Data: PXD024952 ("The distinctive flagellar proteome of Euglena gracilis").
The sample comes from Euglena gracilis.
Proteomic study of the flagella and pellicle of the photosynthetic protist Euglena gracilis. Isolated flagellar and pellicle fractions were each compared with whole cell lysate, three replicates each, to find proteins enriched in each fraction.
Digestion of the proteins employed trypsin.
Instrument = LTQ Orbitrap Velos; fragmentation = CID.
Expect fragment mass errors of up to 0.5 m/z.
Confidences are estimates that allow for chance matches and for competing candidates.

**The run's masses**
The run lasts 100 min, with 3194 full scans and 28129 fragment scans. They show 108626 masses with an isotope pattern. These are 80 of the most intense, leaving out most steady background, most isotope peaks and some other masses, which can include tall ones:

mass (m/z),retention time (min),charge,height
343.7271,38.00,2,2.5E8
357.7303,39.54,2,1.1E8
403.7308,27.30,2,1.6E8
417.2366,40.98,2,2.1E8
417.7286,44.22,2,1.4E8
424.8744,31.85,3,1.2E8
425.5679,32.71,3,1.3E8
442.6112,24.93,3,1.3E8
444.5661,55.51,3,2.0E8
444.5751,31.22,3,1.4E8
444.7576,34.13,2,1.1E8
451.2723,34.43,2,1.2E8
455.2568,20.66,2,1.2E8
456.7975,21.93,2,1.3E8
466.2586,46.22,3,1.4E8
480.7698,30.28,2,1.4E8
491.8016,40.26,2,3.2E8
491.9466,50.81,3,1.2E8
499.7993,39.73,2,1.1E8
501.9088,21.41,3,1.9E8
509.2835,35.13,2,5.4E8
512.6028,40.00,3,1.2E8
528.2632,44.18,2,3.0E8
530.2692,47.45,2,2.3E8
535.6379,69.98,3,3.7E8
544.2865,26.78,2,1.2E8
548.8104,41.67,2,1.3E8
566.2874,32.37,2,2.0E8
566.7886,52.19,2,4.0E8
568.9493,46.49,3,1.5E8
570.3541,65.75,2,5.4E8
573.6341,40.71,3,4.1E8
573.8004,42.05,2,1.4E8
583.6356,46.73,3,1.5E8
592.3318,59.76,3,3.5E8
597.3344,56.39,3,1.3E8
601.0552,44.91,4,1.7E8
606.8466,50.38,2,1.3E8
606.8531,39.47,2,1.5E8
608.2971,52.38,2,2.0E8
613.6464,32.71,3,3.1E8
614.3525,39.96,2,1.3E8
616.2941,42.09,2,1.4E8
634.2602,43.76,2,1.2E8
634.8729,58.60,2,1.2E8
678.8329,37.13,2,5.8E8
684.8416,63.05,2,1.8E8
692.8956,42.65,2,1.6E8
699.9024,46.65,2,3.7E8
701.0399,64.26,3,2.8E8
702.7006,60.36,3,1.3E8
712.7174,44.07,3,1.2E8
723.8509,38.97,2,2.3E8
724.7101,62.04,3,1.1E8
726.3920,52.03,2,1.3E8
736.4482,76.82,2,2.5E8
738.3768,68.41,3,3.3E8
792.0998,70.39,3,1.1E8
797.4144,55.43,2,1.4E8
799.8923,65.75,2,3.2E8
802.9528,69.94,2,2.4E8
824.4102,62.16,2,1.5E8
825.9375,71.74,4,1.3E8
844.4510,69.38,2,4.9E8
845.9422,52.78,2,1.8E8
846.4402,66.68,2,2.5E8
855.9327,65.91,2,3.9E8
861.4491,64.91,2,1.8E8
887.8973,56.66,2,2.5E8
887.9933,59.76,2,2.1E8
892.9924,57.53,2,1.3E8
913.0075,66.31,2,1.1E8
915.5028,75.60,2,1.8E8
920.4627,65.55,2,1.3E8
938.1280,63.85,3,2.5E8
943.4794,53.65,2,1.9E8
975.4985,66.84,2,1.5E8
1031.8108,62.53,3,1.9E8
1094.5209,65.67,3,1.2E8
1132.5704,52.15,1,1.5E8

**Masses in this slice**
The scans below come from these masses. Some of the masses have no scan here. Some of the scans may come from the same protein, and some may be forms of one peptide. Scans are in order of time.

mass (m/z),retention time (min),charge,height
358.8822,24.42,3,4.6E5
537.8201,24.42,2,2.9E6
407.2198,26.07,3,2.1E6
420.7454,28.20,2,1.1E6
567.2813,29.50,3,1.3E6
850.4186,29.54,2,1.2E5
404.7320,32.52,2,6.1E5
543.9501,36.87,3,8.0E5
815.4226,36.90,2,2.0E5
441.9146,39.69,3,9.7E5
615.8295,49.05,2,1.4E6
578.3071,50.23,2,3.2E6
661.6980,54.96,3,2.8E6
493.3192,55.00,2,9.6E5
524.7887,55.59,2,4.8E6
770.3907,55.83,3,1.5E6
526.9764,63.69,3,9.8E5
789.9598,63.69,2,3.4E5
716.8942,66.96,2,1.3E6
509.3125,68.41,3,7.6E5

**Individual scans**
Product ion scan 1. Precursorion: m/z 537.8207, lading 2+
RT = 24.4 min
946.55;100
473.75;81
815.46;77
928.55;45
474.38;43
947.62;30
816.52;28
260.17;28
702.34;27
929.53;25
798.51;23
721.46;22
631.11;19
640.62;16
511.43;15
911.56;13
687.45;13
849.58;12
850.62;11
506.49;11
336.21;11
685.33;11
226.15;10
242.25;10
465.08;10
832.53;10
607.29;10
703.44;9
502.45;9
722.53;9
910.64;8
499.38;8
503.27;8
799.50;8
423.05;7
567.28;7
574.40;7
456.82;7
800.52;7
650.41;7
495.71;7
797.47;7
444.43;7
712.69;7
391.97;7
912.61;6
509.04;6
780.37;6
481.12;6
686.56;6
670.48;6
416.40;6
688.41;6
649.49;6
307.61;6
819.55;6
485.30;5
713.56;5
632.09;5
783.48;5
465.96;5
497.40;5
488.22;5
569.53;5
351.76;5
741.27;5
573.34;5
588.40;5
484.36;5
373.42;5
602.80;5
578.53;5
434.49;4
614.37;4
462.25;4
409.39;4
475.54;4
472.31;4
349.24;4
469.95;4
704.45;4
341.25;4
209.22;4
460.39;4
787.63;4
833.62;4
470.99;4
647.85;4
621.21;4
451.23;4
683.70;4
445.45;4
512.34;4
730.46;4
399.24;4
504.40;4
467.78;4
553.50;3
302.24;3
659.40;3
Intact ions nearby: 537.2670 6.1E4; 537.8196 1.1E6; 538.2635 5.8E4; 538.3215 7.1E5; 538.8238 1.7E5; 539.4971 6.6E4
ID: KMIKEGQLK, 95%
Protein: RNA helicase (PRP43A, A0AA51UAK6, Euglena gracilis)
Peak labels: {"b2 or y2": 260.17, "y8²⁺": 473.75, "b4-NH3": 484.36, "y5": 574.40, "b6": 687.45, "b6 iso1": 688.41, "y6": 702.34, "y6 iso1": 703.44, "y7-NH3 or b7-NH3": 798.51, "y7 or b7": 815.46, "b8-NH3": 911.56, "b8-NH3 iso1": 912.61, "b8": 928.55, "y8": 946.55, "y8 iso1": 947.62}

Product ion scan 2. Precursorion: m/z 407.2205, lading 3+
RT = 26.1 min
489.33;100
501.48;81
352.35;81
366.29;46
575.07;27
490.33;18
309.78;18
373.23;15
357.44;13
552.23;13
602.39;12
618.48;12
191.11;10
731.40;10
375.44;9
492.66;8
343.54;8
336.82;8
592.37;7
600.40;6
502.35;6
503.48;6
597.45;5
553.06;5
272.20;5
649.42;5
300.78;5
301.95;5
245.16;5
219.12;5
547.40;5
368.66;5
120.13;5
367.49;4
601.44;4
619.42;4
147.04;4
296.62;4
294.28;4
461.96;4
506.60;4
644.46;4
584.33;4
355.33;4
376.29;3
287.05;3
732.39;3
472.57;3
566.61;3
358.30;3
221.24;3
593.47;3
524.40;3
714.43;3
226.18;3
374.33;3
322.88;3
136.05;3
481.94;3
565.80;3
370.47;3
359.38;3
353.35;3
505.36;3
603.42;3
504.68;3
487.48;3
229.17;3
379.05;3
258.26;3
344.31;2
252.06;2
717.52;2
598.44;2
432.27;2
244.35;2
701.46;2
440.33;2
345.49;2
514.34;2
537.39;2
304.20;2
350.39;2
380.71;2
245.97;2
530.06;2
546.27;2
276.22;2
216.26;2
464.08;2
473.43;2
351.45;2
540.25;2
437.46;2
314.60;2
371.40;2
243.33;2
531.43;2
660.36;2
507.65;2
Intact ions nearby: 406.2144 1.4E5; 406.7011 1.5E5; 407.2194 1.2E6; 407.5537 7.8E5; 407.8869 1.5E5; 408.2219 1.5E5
ID: MSGTIQNDILK, 60%
Protein: methylmalonyl-CoA mutase (MCM, B7XBM0, Euglena gracilis), if the peptide is right
Peak labels: {"a2": 191.11, "b2": 219.12, "b6²⁺": 309.78, "y3": 373.23, "y3 iso1": 374.33, "y9²⁺": 501.48, "y5": 602.39, "y5 iso1": 603.42, "b6": 618.48, "b6 iso1": 619.42}

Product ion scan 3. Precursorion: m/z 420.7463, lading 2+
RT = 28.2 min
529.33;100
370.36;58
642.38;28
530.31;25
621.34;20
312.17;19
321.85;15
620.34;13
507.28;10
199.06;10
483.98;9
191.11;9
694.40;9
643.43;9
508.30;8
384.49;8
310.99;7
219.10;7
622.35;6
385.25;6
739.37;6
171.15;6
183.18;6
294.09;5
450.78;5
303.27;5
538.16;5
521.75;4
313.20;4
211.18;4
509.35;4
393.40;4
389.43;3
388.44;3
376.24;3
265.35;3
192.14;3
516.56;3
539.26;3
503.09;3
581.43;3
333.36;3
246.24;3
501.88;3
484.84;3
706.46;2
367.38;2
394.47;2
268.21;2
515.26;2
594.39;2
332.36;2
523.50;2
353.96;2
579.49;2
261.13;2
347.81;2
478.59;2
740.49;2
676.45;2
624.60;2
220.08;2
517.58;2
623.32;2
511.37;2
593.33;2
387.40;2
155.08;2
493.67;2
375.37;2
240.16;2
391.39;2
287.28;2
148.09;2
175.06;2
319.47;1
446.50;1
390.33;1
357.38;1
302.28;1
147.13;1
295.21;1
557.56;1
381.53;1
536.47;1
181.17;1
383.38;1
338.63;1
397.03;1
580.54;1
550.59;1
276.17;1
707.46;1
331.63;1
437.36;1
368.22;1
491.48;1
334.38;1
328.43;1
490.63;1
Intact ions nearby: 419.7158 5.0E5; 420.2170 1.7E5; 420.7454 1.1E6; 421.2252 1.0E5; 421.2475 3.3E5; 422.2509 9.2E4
ID: TPIPEGVK, 99%
Protein: 60S large subunit ribosomal protein uL6 (A0A7L5NU69, Euglena gracilis)
Peak labels: {"a2": 171.15, "b2": 199.06, "y2": 246.24, "b3-H2O": 294.09, "y3": 303.27, "b3": 312.17, "y6²⁺": 321.85, "y7²⁺": 370.36, "y5": 529.33, "y5 iso1": 530.31, "y6": 642.38, "y6 iso1": 643.43, "b7-H2O": 676.45, "b7": 694.40, "y7": 739.37, "y7 iso1": 740.49}

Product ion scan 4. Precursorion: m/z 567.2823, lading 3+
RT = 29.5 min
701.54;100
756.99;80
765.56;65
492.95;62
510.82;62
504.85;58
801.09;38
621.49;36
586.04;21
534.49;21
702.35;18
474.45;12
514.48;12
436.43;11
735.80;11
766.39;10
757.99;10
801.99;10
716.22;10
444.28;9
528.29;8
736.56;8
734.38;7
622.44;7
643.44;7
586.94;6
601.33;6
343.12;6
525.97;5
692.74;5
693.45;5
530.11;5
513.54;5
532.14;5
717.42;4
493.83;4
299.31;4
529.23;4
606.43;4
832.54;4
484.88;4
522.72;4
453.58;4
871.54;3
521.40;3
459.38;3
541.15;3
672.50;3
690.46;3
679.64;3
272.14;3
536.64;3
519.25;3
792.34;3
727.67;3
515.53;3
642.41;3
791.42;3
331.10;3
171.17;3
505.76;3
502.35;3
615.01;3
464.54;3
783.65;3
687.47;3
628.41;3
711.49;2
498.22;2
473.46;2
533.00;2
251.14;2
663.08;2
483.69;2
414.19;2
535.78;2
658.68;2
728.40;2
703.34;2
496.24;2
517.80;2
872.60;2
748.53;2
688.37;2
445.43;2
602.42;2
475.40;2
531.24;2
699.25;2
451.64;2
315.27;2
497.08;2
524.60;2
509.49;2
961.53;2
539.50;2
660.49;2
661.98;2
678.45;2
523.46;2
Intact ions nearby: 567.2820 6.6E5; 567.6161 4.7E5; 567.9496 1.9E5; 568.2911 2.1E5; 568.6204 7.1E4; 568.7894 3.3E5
ID: VAQC(+57.02)AADIHQSC(+57.02)LVK, 99%
Protein: 60S large subunit ribosomal protein uL6 (A0A7L5NU69, Euglena gracilis)
Peak labels: {"b2": 171.17, "b3": 299.31, "y7²⁺": 436.43, "y8²⁺": 492.95, "y13³⁺": 510.82, "y4": 519.25, "y14³⁺": 534.49, "y10²⁺": 586.04, "b6": 601.33, "b6 iso1": 602.42, "y5": 606.43, "y11²⁺": 621.49, "y12²⁺": 701.54, "b7": 716.22, "y6": 734.38, "y13²⁺": 765.56, "y14²⁺": 801.09, "y7": 871.54, "y7 iso1": 872.60}

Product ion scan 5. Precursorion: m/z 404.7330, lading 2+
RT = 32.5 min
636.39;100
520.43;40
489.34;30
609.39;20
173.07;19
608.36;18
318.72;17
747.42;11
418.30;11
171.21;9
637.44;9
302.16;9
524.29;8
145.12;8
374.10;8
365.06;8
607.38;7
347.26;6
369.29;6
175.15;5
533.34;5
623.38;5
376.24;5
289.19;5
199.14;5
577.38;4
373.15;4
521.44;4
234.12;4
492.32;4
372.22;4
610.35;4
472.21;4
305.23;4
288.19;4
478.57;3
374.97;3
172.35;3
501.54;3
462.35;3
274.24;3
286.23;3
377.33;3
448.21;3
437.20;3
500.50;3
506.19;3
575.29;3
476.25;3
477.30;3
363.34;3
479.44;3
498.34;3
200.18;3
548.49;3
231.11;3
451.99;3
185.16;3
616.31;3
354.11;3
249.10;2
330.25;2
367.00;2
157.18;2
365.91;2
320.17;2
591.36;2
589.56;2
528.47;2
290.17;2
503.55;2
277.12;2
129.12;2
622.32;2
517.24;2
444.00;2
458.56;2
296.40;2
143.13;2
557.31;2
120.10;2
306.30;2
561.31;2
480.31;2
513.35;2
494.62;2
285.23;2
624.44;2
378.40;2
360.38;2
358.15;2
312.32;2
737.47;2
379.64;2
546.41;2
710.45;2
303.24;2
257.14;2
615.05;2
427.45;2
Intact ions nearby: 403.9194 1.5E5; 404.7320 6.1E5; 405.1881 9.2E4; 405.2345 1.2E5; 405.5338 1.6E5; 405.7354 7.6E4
ID: ATFAALSK, 99%
Protein: Small ribosomal subunit protein uS5 (A0A7L5NZR6, Euglena gracilis)
Peak labels: {"y1-H2O": 129.12, "a2": 145.12, "b2": 173.07, "y2": 234.12, "b3-H2O": 302.16, "y6²⁺": 318.72, "b3": 320.17, "y3-NH3": 330.25, "y3": 347.26, "y4": 418.30, "b5": 462.35, "y5": 489.34, "b6": 575.29, "y6": 636.39, "y6 iso1": 637.44}

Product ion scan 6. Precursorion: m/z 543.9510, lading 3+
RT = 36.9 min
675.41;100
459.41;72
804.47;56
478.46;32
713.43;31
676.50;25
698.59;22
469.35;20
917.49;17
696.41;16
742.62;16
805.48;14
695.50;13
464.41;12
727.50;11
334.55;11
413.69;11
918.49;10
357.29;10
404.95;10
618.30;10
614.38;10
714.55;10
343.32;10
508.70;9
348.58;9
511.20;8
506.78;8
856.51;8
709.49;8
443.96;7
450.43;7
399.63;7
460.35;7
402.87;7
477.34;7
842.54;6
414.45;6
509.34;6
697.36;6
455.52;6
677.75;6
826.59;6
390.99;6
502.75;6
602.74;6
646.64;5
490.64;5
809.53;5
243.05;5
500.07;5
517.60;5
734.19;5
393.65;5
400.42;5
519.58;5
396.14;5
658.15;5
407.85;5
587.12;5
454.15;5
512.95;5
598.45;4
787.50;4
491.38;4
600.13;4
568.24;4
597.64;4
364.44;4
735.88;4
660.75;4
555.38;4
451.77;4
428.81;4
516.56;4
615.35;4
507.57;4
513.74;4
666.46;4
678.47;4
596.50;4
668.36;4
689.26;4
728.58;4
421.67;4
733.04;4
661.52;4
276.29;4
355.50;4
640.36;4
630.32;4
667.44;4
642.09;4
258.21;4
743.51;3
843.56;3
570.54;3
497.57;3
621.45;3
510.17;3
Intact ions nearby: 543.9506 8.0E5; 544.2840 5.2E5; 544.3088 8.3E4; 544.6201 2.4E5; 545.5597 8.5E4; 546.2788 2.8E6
ID: QKDELVLEGNDIEK, 99%
Protein: 60S large subunit ribosomal protein uL6 (A0A7L5NU69, Euglena gracilis)
Peak labels: {"y2-H2O": 258.21, "y2": 276.29, "b6²⁺": 357.29, "b7-H2O²⁺": 404.95, "b7²⁺": 413.69, "y8²⁺": 459.41, "b8-H2O²⁺": 469.35, "b8²⁺": 478.46, "b9²⁺": 506.78, "y9²⁺": 508.70, "b5": 614.38, "b5 iso1": 615.35, "y5": 618.30, "y6": 675.41, "y6 iso1": 676.50, "b6-H2O": 695.50, "b6-NH3": 696.41, "b6-NH3 iso1": 697.36, "b6": 713.43, "b6 iso1": 714.55, "b13²⁺ or y13-H2O²⁺": 742.62, "y7": 804.47, "y7 iso1": 805.48, "b7": 826.59, "y8": 917.49, "y8 iso1": 918.49}

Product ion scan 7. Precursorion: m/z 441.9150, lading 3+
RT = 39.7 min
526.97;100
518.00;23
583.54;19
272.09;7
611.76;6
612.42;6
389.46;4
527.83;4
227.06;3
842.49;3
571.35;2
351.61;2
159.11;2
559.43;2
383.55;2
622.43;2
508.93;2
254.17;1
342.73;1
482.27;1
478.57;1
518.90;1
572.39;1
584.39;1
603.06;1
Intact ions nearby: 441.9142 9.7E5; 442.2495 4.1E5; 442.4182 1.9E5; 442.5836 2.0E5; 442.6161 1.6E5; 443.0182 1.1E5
ID: DRARAHVETLR, 98%
Protein: Apolipoprotein A-I (APOA1, P15497, Bos taurus), a common contaminant
Peak labels: {"b2": 272.09, "y9³⁺": 351.61, "y4 or y9-H2O²⁺": 518.00, "y9²⁺": 526.97}

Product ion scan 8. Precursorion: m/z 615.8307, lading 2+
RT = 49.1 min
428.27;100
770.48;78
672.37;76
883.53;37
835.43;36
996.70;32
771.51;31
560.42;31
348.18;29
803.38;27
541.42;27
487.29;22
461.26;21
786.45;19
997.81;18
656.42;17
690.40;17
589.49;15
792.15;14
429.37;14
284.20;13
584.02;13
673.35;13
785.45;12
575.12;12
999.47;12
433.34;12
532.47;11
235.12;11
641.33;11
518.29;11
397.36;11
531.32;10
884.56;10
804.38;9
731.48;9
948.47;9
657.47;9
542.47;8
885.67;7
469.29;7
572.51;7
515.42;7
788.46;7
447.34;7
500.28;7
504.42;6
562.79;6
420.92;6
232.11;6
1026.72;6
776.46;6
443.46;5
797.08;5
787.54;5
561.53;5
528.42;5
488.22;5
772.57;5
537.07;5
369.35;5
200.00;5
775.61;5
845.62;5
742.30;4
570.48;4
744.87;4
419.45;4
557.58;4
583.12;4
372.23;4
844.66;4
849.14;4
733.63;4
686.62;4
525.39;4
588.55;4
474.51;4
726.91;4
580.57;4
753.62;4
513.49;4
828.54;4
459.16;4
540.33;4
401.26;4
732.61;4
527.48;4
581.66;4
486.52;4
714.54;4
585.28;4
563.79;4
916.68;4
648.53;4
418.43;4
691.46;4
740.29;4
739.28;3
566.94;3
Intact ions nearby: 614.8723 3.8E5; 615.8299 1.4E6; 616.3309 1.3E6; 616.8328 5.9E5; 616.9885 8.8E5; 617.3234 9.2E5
ID: SM(+15.99)LINDLPVGR, 99%
Protein: thioredoxin-dependent peroxiredoxin (prx1, W8VZ53, Euglena gracilis)
Peak labels: {"y2": 232.11, "b2": 235.12, "b3": 348.18, "y4": 428.27, "y4 iso1": 429.37, "a4 or y8-H2O²⁺": 433.34, "b4": 461.26, "y5": 541.42, "y5 iso1": 542.47, "y6": 656.42, "y6 iso1": 657.47, "b6-H2O": 672.37, "b6": 690.40, "b6 iso1": 691.46, "y7": 770.48, "y7 iso1": 771.51, "b7-H2O": 785.45, "b7-NH3": 786.45, "b7-NH3 iso1": 787.54, "b7": 803.38, "b7 iso1": 804.38, "y8": 883.53, "y8 iso1": 884.56, "y9": 996.70, "y9 iso1": 997.81, "b9": 999.47}

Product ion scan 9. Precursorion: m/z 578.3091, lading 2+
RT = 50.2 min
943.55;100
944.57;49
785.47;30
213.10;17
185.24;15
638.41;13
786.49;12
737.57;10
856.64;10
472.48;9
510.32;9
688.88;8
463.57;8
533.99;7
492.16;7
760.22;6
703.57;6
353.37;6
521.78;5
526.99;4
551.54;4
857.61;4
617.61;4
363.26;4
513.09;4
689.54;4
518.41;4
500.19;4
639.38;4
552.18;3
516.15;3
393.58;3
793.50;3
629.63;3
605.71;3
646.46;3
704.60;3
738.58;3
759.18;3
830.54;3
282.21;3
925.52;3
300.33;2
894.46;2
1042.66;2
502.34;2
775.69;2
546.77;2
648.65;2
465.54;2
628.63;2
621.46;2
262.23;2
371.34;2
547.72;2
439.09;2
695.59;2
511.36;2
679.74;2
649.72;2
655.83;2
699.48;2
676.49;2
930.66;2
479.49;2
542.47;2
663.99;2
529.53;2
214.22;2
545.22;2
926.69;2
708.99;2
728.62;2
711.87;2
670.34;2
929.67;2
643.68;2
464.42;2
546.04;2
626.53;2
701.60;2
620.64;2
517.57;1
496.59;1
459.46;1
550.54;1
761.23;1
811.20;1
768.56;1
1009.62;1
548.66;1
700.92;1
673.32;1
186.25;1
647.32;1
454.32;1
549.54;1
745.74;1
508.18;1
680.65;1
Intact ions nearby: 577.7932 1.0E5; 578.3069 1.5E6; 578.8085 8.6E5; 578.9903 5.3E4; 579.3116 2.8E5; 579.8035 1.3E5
ID: LVSAFQFTDK, 99%
Protein: thioredoxin-dependent peroxiredoxin (prx1, W8VZ53, Euglena gracilis)
Peak labels: {"a2": 185.24, "b2": 213.10, "y2": 262.23, "b3-H2O": 282.21, "b3": 300.33, "b4-H2O": 353.37, "y3": 363.26, "b4": 371.34, "y8²⁺": 472.48, "y4": 510.32, "y4 iso1": 511.36, "b5": 518.41, "y5": 638.41, "y5 iso1": 639.38, "b6": 646.46, "b6 iso1": 647.32, "y6": 785.47, "y6 iso1": 786.49, "b7": 793.50, "y7": 856.64, "y7 iso1": 857.61, "b8": 894.46, "y8-H2O": 925.52, "y8-H2O iso1": 926.69, "y8": 943.55, "y8 iso1": 944.57, "y9": 1042.66}

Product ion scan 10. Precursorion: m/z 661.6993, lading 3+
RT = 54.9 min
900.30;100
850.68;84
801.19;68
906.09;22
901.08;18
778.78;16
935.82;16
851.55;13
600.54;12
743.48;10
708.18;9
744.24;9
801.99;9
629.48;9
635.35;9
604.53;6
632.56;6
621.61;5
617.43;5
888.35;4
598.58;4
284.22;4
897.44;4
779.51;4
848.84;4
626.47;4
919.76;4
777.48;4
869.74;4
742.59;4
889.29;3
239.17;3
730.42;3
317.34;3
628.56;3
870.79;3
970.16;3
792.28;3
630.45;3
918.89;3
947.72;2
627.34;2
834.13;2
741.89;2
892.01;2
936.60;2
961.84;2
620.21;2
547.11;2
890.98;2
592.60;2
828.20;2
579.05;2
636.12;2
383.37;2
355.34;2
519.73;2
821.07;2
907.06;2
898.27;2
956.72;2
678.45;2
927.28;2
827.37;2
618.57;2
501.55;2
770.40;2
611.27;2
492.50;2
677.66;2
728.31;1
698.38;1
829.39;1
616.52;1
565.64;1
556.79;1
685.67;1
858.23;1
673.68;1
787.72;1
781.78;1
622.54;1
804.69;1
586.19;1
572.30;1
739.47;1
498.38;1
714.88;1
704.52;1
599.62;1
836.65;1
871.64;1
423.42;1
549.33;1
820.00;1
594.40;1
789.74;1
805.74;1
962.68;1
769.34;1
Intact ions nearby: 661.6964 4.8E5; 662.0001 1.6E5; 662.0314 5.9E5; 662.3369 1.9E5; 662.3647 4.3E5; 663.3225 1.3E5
ID: unidentified

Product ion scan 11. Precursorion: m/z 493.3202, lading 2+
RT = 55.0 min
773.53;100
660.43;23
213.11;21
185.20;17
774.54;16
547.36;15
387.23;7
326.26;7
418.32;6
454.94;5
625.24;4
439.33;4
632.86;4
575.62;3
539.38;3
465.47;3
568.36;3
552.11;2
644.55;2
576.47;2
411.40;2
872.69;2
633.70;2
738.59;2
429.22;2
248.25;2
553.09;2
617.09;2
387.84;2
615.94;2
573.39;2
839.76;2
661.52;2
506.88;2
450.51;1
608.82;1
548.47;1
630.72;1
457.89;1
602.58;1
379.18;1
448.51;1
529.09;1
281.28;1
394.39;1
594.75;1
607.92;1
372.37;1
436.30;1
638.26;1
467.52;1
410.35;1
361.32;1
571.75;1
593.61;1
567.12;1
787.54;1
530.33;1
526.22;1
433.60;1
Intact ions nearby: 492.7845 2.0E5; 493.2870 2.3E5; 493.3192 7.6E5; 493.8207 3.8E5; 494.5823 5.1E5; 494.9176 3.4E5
ID: LVINGKTLK, 40%
Protein: Immunoglobulin G-binding protein G (spg, P06654, Streptococcus sp.), a common contaminant, if the peptide is right
Peak labels: {"a2": 185.20, "b2": 213.11, "b3": 326.26, "y7²⁺": 387.23, "y6": 660.43, "y6 iso1": 661.52, "y7": 773.53, "y7 iso1": 774.54, "y8": 872.69}

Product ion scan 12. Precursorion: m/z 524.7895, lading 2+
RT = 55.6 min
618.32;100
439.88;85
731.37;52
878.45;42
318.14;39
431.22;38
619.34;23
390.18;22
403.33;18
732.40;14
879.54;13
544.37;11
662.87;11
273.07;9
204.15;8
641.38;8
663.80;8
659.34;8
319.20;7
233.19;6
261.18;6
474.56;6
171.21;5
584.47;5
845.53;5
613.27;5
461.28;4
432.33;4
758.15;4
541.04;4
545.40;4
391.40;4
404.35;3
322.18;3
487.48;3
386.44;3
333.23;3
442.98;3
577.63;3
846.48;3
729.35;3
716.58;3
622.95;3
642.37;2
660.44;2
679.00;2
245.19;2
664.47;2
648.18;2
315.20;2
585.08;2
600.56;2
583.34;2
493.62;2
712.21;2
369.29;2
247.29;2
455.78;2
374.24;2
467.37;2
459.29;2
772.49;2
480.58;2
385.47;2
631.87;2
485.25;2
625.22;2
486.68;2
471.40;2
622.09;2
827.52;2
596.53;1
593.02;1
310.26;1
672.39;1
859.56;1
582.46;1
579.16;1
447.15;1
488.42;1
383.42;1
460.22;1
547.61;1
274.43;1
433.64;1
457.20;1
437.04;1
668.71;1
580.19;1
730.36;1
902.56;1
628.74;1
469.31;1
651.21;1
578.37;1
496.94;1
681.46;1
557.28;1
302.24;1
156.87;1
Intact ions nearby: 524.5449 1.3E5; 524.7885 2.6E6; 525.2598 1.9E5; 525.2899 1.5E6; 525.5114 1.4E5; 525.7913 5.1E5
ID: GLFIIDGEGK, 99%
Protein: thioredoxin-dependent peroxiredoxin (prx1, W8VZ53, Euglena gracilis)
Peak labels: {"b2": 171.21, "y2": 204.15, "b3": 318.14, "y3": 333.23, "y4": 390.18, "a4": 403.33, "b4": 431.22, "b4 iso1": 432.33, "y8²⁺": 439.88, "b5": 544.37, "b5 iso1": 545.40, "y6": 618.32, "y6 iso1": 619.34, "b6-H2O": 641.38, "b6-H2O iso1": 642.37, "b6": 659.34, "b6 iso1": 660.44, "y7": 731.37, "y7 iso1": 732.40, "b8": 845.53, "b8 iso1": 846.48, "y8": 878.45, "y8 iso1": 879.54}

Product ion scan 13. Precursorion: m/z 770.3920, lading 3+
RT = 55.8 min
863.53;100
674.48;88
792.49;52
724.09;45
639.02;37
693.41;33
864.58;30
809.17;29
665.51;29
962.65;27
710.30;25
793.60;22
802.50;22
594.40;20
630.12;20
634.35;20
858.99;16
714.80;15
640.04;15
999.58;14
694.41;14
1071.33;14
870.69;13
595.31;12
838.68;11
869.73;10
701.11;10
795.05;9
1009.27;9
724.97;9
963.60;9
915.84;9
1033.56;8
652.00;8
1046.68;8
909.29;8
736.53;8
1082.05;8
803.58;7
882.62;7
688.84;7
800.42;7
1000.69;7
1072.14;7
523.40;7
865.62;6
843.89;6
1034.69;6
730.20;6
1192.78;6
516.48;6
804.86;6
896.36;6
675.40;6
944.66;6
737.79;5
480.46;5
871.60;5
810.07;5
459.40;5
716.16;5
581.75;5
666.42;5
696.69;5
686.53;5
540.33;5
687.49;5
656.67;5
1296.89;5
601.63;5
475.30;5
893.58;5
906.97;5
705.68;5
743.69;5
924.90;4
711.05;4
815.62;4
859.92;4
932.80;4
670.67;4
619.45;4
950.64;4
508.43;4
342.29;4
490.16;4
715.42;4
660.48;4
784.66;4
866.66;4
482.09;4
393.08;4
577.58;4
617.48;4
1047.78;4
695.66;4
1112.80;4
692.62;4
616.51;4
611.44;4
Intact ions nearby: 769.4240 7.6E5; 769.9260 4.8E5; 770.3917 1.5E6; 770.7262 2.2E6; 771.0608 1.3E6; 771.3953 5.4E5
ID: PATVQHPAPDFDAVAVVNGEFK, 99%
Protein: thioredoxin-dependent peroxiredoxin (prx1, W8VZ53, Euglena gracilis)
Peak labels: {"y5": 594.40, "b6": 634.35, "b12²⁺": 639.02, "b13-H2O²⁺": 665.51, "b13²⁺": 674.48, "y6": 693.41, "y6 iso1": 694.41, "y20³⁺ or b14-H2O²⁺": 714.80, "b14²⁺": 724.09, "y7": 792.49, "y7 iso1": 793.60, "b8": 802.50, "b8 iso1": 803.58, "b16²⁺": 809.17, "y16²⁺": 838.68, "y8": 863.53, "y8 iso1": 864.58, "b18²⁺": 915.84, "y9": 962.65, "y9 iso1": 963.60, "b20-H2O²⁺": 999.58, "y10": 1033.56, "y10 iso1": 1034.69, "y20²⁺": 1071.33, "b21²⁺": 1082.05}

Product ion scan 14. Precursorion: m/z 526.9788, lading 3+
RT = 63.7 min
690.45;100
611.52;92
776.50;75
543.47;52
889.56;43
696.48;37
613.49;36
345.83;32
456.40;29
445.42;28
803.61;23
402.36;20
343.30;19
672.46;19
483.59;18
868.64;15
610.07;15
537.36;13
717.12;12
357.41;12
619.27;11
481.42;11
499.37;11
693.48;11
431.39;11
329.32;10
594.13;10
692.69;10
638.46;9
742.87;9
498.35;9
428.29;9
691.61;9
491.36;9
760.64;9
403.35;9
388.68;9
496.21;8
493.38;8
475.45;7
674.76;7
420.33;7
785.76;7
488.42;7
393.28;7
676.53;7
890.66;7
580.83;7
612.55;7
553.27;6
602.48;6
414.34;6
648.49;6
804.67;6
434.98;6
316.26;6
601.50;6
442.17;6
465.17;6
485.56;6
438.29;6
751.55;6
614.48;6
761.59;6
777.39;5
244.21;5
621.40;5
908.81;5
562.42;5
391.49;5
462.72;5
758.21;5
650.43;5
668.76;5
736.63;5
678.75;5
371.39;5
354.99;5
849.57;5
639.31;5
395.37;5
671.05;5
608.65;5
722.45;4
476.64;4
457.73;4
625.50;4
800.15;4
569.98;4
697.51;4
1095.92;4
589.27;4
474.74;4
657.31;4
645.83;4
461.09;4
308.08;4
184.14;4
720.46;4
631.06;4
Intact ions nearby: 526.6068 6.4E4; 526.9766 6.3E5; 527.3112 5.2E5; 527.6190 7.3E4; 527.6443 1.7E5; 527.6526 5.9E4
ID: KLEEIYLFSLPVK, 99%
Protein: Small ribosomal subunit protein uS5 (A0A7L5NZR6, Euglena gracilis)
Peak labels: {"y3": 343.30, "y6²⁺": 345.83, "b3": 371.39, "b6²⁺": 388.68, "y7²⁺": 402.36, "b7²⁺": 445.42, "y4": 456.40, "y5": 543.47, "b9²⁺": 562.42, "b10-H2O²⁺": 610.07, "b5": 613.49, "b5 iso1": 614.48, "b10²⁺": 619.27, "y6-H2O": 672.46, "y6": 690.45, "y6 iso1": 691.61, "b12²⁺ or y12-H2O²⁺": 717.12, "b6": 776.50, "b6 iso1": 777.39, "y7": 803.61, "y7 iso1": 804.67, "b7": 889.56, "b7 iso1": 890.66}

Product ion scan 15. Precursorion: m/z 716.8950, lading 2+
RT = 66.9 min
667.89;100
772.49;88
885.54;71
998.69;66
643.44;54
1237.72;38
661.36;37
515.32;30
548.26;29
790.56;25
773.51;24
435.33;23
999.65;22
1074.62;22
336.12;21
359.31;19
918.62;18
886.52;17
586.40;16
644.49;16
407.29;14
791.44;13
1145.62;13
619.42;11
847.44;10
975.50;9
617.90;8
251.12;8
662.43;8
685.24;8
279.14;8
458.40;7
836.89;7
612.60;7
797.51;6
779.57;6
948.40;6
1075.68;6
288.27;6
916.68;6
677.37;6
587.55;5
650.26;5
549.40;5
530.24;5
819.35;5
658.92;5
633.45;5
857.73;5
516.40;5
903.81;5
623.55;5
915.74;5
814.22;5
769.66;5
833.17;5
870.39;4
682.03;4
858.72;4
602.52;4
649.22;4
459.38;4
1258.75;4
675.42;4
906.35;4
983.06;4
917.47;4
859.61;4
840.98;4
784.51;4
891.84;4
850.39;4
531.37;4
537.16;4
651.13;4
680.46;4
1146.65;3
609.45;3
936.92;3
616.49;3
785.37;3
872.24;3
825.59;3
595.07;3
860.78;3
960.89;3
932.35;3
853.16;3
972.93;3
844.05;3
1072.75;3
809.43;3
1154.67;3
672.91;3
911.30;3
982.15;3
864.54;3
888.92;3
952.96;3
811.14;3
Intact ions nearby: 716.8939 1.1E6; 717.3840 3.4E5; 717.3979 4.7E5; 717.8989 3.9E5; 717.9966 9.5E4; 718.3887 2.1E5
ID: DYGVLIEGAGVALR, 99%
Protein: thioredoxin-dependent peroxiredoxin (prx1, W8VZ53, Euglena gracilis)
Peak labels: {"a2": 251.12, "b2": 279.14, "y2": 288.27, "b3": 336.12, "y3": 359.31, "a4": 407.29, "b4": 435.33, "y4": 458.40, "y5": 515.32, "y5 iso1": 516.40, "b5-H2O": 530.24, "b5": 548.26, "y6": 586.40, "y6 iso1": 587.55, "a6": 633.45, "y7": 643.44, "y7 iso1": 644.49, "b6": 661.36, "b6 iso1": 662.43, "y8": 772.49, "y8 iso1": 773.51, "b7": 790.56, "b7 iso1": 791.44, "b8": 847.44, "y9": 885.54, "y9 iso1": 886.52, "b9": 918.62, "b10": 975.50, "y10": 998.69, "y10 iso1": 999.65, "b11": 1074.62, "b11 iso1": 1075.68, "b12": 1145.62, "b12 iso1": 1146.65, "y12": 1154.67, "b13": 1258.75}

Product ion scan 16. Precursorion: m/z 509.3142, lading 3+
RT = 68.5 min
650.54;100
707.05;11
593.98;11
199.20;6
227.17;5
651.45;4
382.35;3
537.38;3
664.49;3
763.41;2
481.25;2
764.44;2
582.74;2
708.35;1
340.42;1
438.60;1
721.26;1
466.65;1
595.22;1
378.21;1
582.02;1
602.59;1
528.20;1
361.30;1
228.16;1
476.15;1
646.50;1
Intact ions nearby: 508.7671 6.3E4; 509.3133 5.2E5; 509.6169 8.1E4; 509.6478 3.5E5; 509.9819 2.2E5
ID: ILLIENLLDKVDK, 95%
Protein: Phosphoglycerate kinase (PGKP, Q66PT3, Euglena gracilis)
Peak labels: {"a2": 199.20, "b2": 227.17, "y9²⁺": 537.38, "y10²⁺": 593.98, "y11²⁺": 650.54, "y12²⁺": 707.05}

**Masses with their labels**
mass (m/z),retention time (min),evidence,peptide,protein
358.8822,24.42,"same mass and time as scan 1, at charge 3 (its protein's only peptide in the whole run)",KMIKEGQLK,PRP43A (rests on one peptide)
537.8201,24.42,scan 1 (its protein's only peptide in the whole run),KMIKEGQLK,PRP43A (rests on one peptide)
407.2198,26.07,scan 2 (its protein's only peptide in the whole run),MSGTIQNDILK (uncertain),"MCM, if the peptide is right (rests on one peptide)"
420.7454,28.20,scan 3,TPIPEGVK,60S large subunit ribosomal protein uL6 (A0A7L5NU69)
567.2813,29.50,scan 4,VAQC(+57.02)AADIHQSC(+57.02)LVK,60S large subunit ribosomal protein uL6 (A0A7L5NU69)
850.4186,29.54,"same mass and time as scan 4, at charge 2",VAQC(+57.02)AADIHQSC(+57.02)LVK,60S large subunit ribosomal protein uL6 (A0A7L5NU69)
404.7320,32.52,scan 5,ATFAALSK,Small ribosomal subunit protein uS5 (A0A7L5NZR6)
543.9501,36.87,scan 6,QKDELVLEGNDIEK,60S large subunit ribosomal protein uL6 (A0A7L5NU69)
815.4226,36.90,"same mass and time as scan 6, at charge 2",QKDELVLEGNDIEK,60S large subunit ribosomal protein uL6 (A0A7L5NU69)
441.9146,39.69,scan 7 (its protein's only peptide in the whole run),DRARAHVETLR,"APOA1 of Bos taurus, a contaminant (rests on one peptide)"
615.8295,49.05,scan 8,SM(+15.99)LINDLPVGR,prx1
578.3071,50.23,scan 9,LVSAFQFTDK,prx1
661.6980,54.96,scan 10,unknown,-
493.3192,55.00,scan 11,LVINGKTLK (only a guess),"spg of Streptococcus sp., a contaminant, if the peptide is right"
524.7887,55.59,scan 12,GLFIIDGEGK,prx1
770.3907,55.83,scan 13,PATVQHPAPDFDAVAVVNGEFK,prx1
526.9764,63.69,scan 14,KLEEIYLFSLPVK,Small ribosomal subunit protein uS5 (A0A7L5NZR6)
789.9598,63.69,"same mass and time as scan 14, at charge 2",KLEEIYLFSLPVK,Small ribosomal subunit protein uS5 (A0A7L5NZR6)
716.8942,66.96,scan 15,DYGVLIEGAGVALR,prx1
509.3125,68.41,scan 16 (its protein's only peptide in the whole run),ILLIENLLDKVDK,PGKP (rests on one peptide)

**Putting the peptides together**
- Scans 3, 4 and 6: 3 peptides of 60S large subunit ribosomal protein uL6 (A0A7L5NU69, Euglena gracilis). These scans cover residues 10-17 and 142-170 of its 193 residues.
- Scans 5 and 14: 2 peptides of Small ribosomal subunit protein uS5 (A0A7L5NZR6, Euglena gracilis). These scans cover residues 50-62 and 214-221 of its 257 residues.
- Scans 8, 9, 12, 13 and 15: 5 peptides of thioredoxin-dependent peroxiredoxin (prx1, W8VZ53, Euglena gracilis). These scans cover residues 2-23, 111-134, 137-147 and 155-164 of its 195 residues.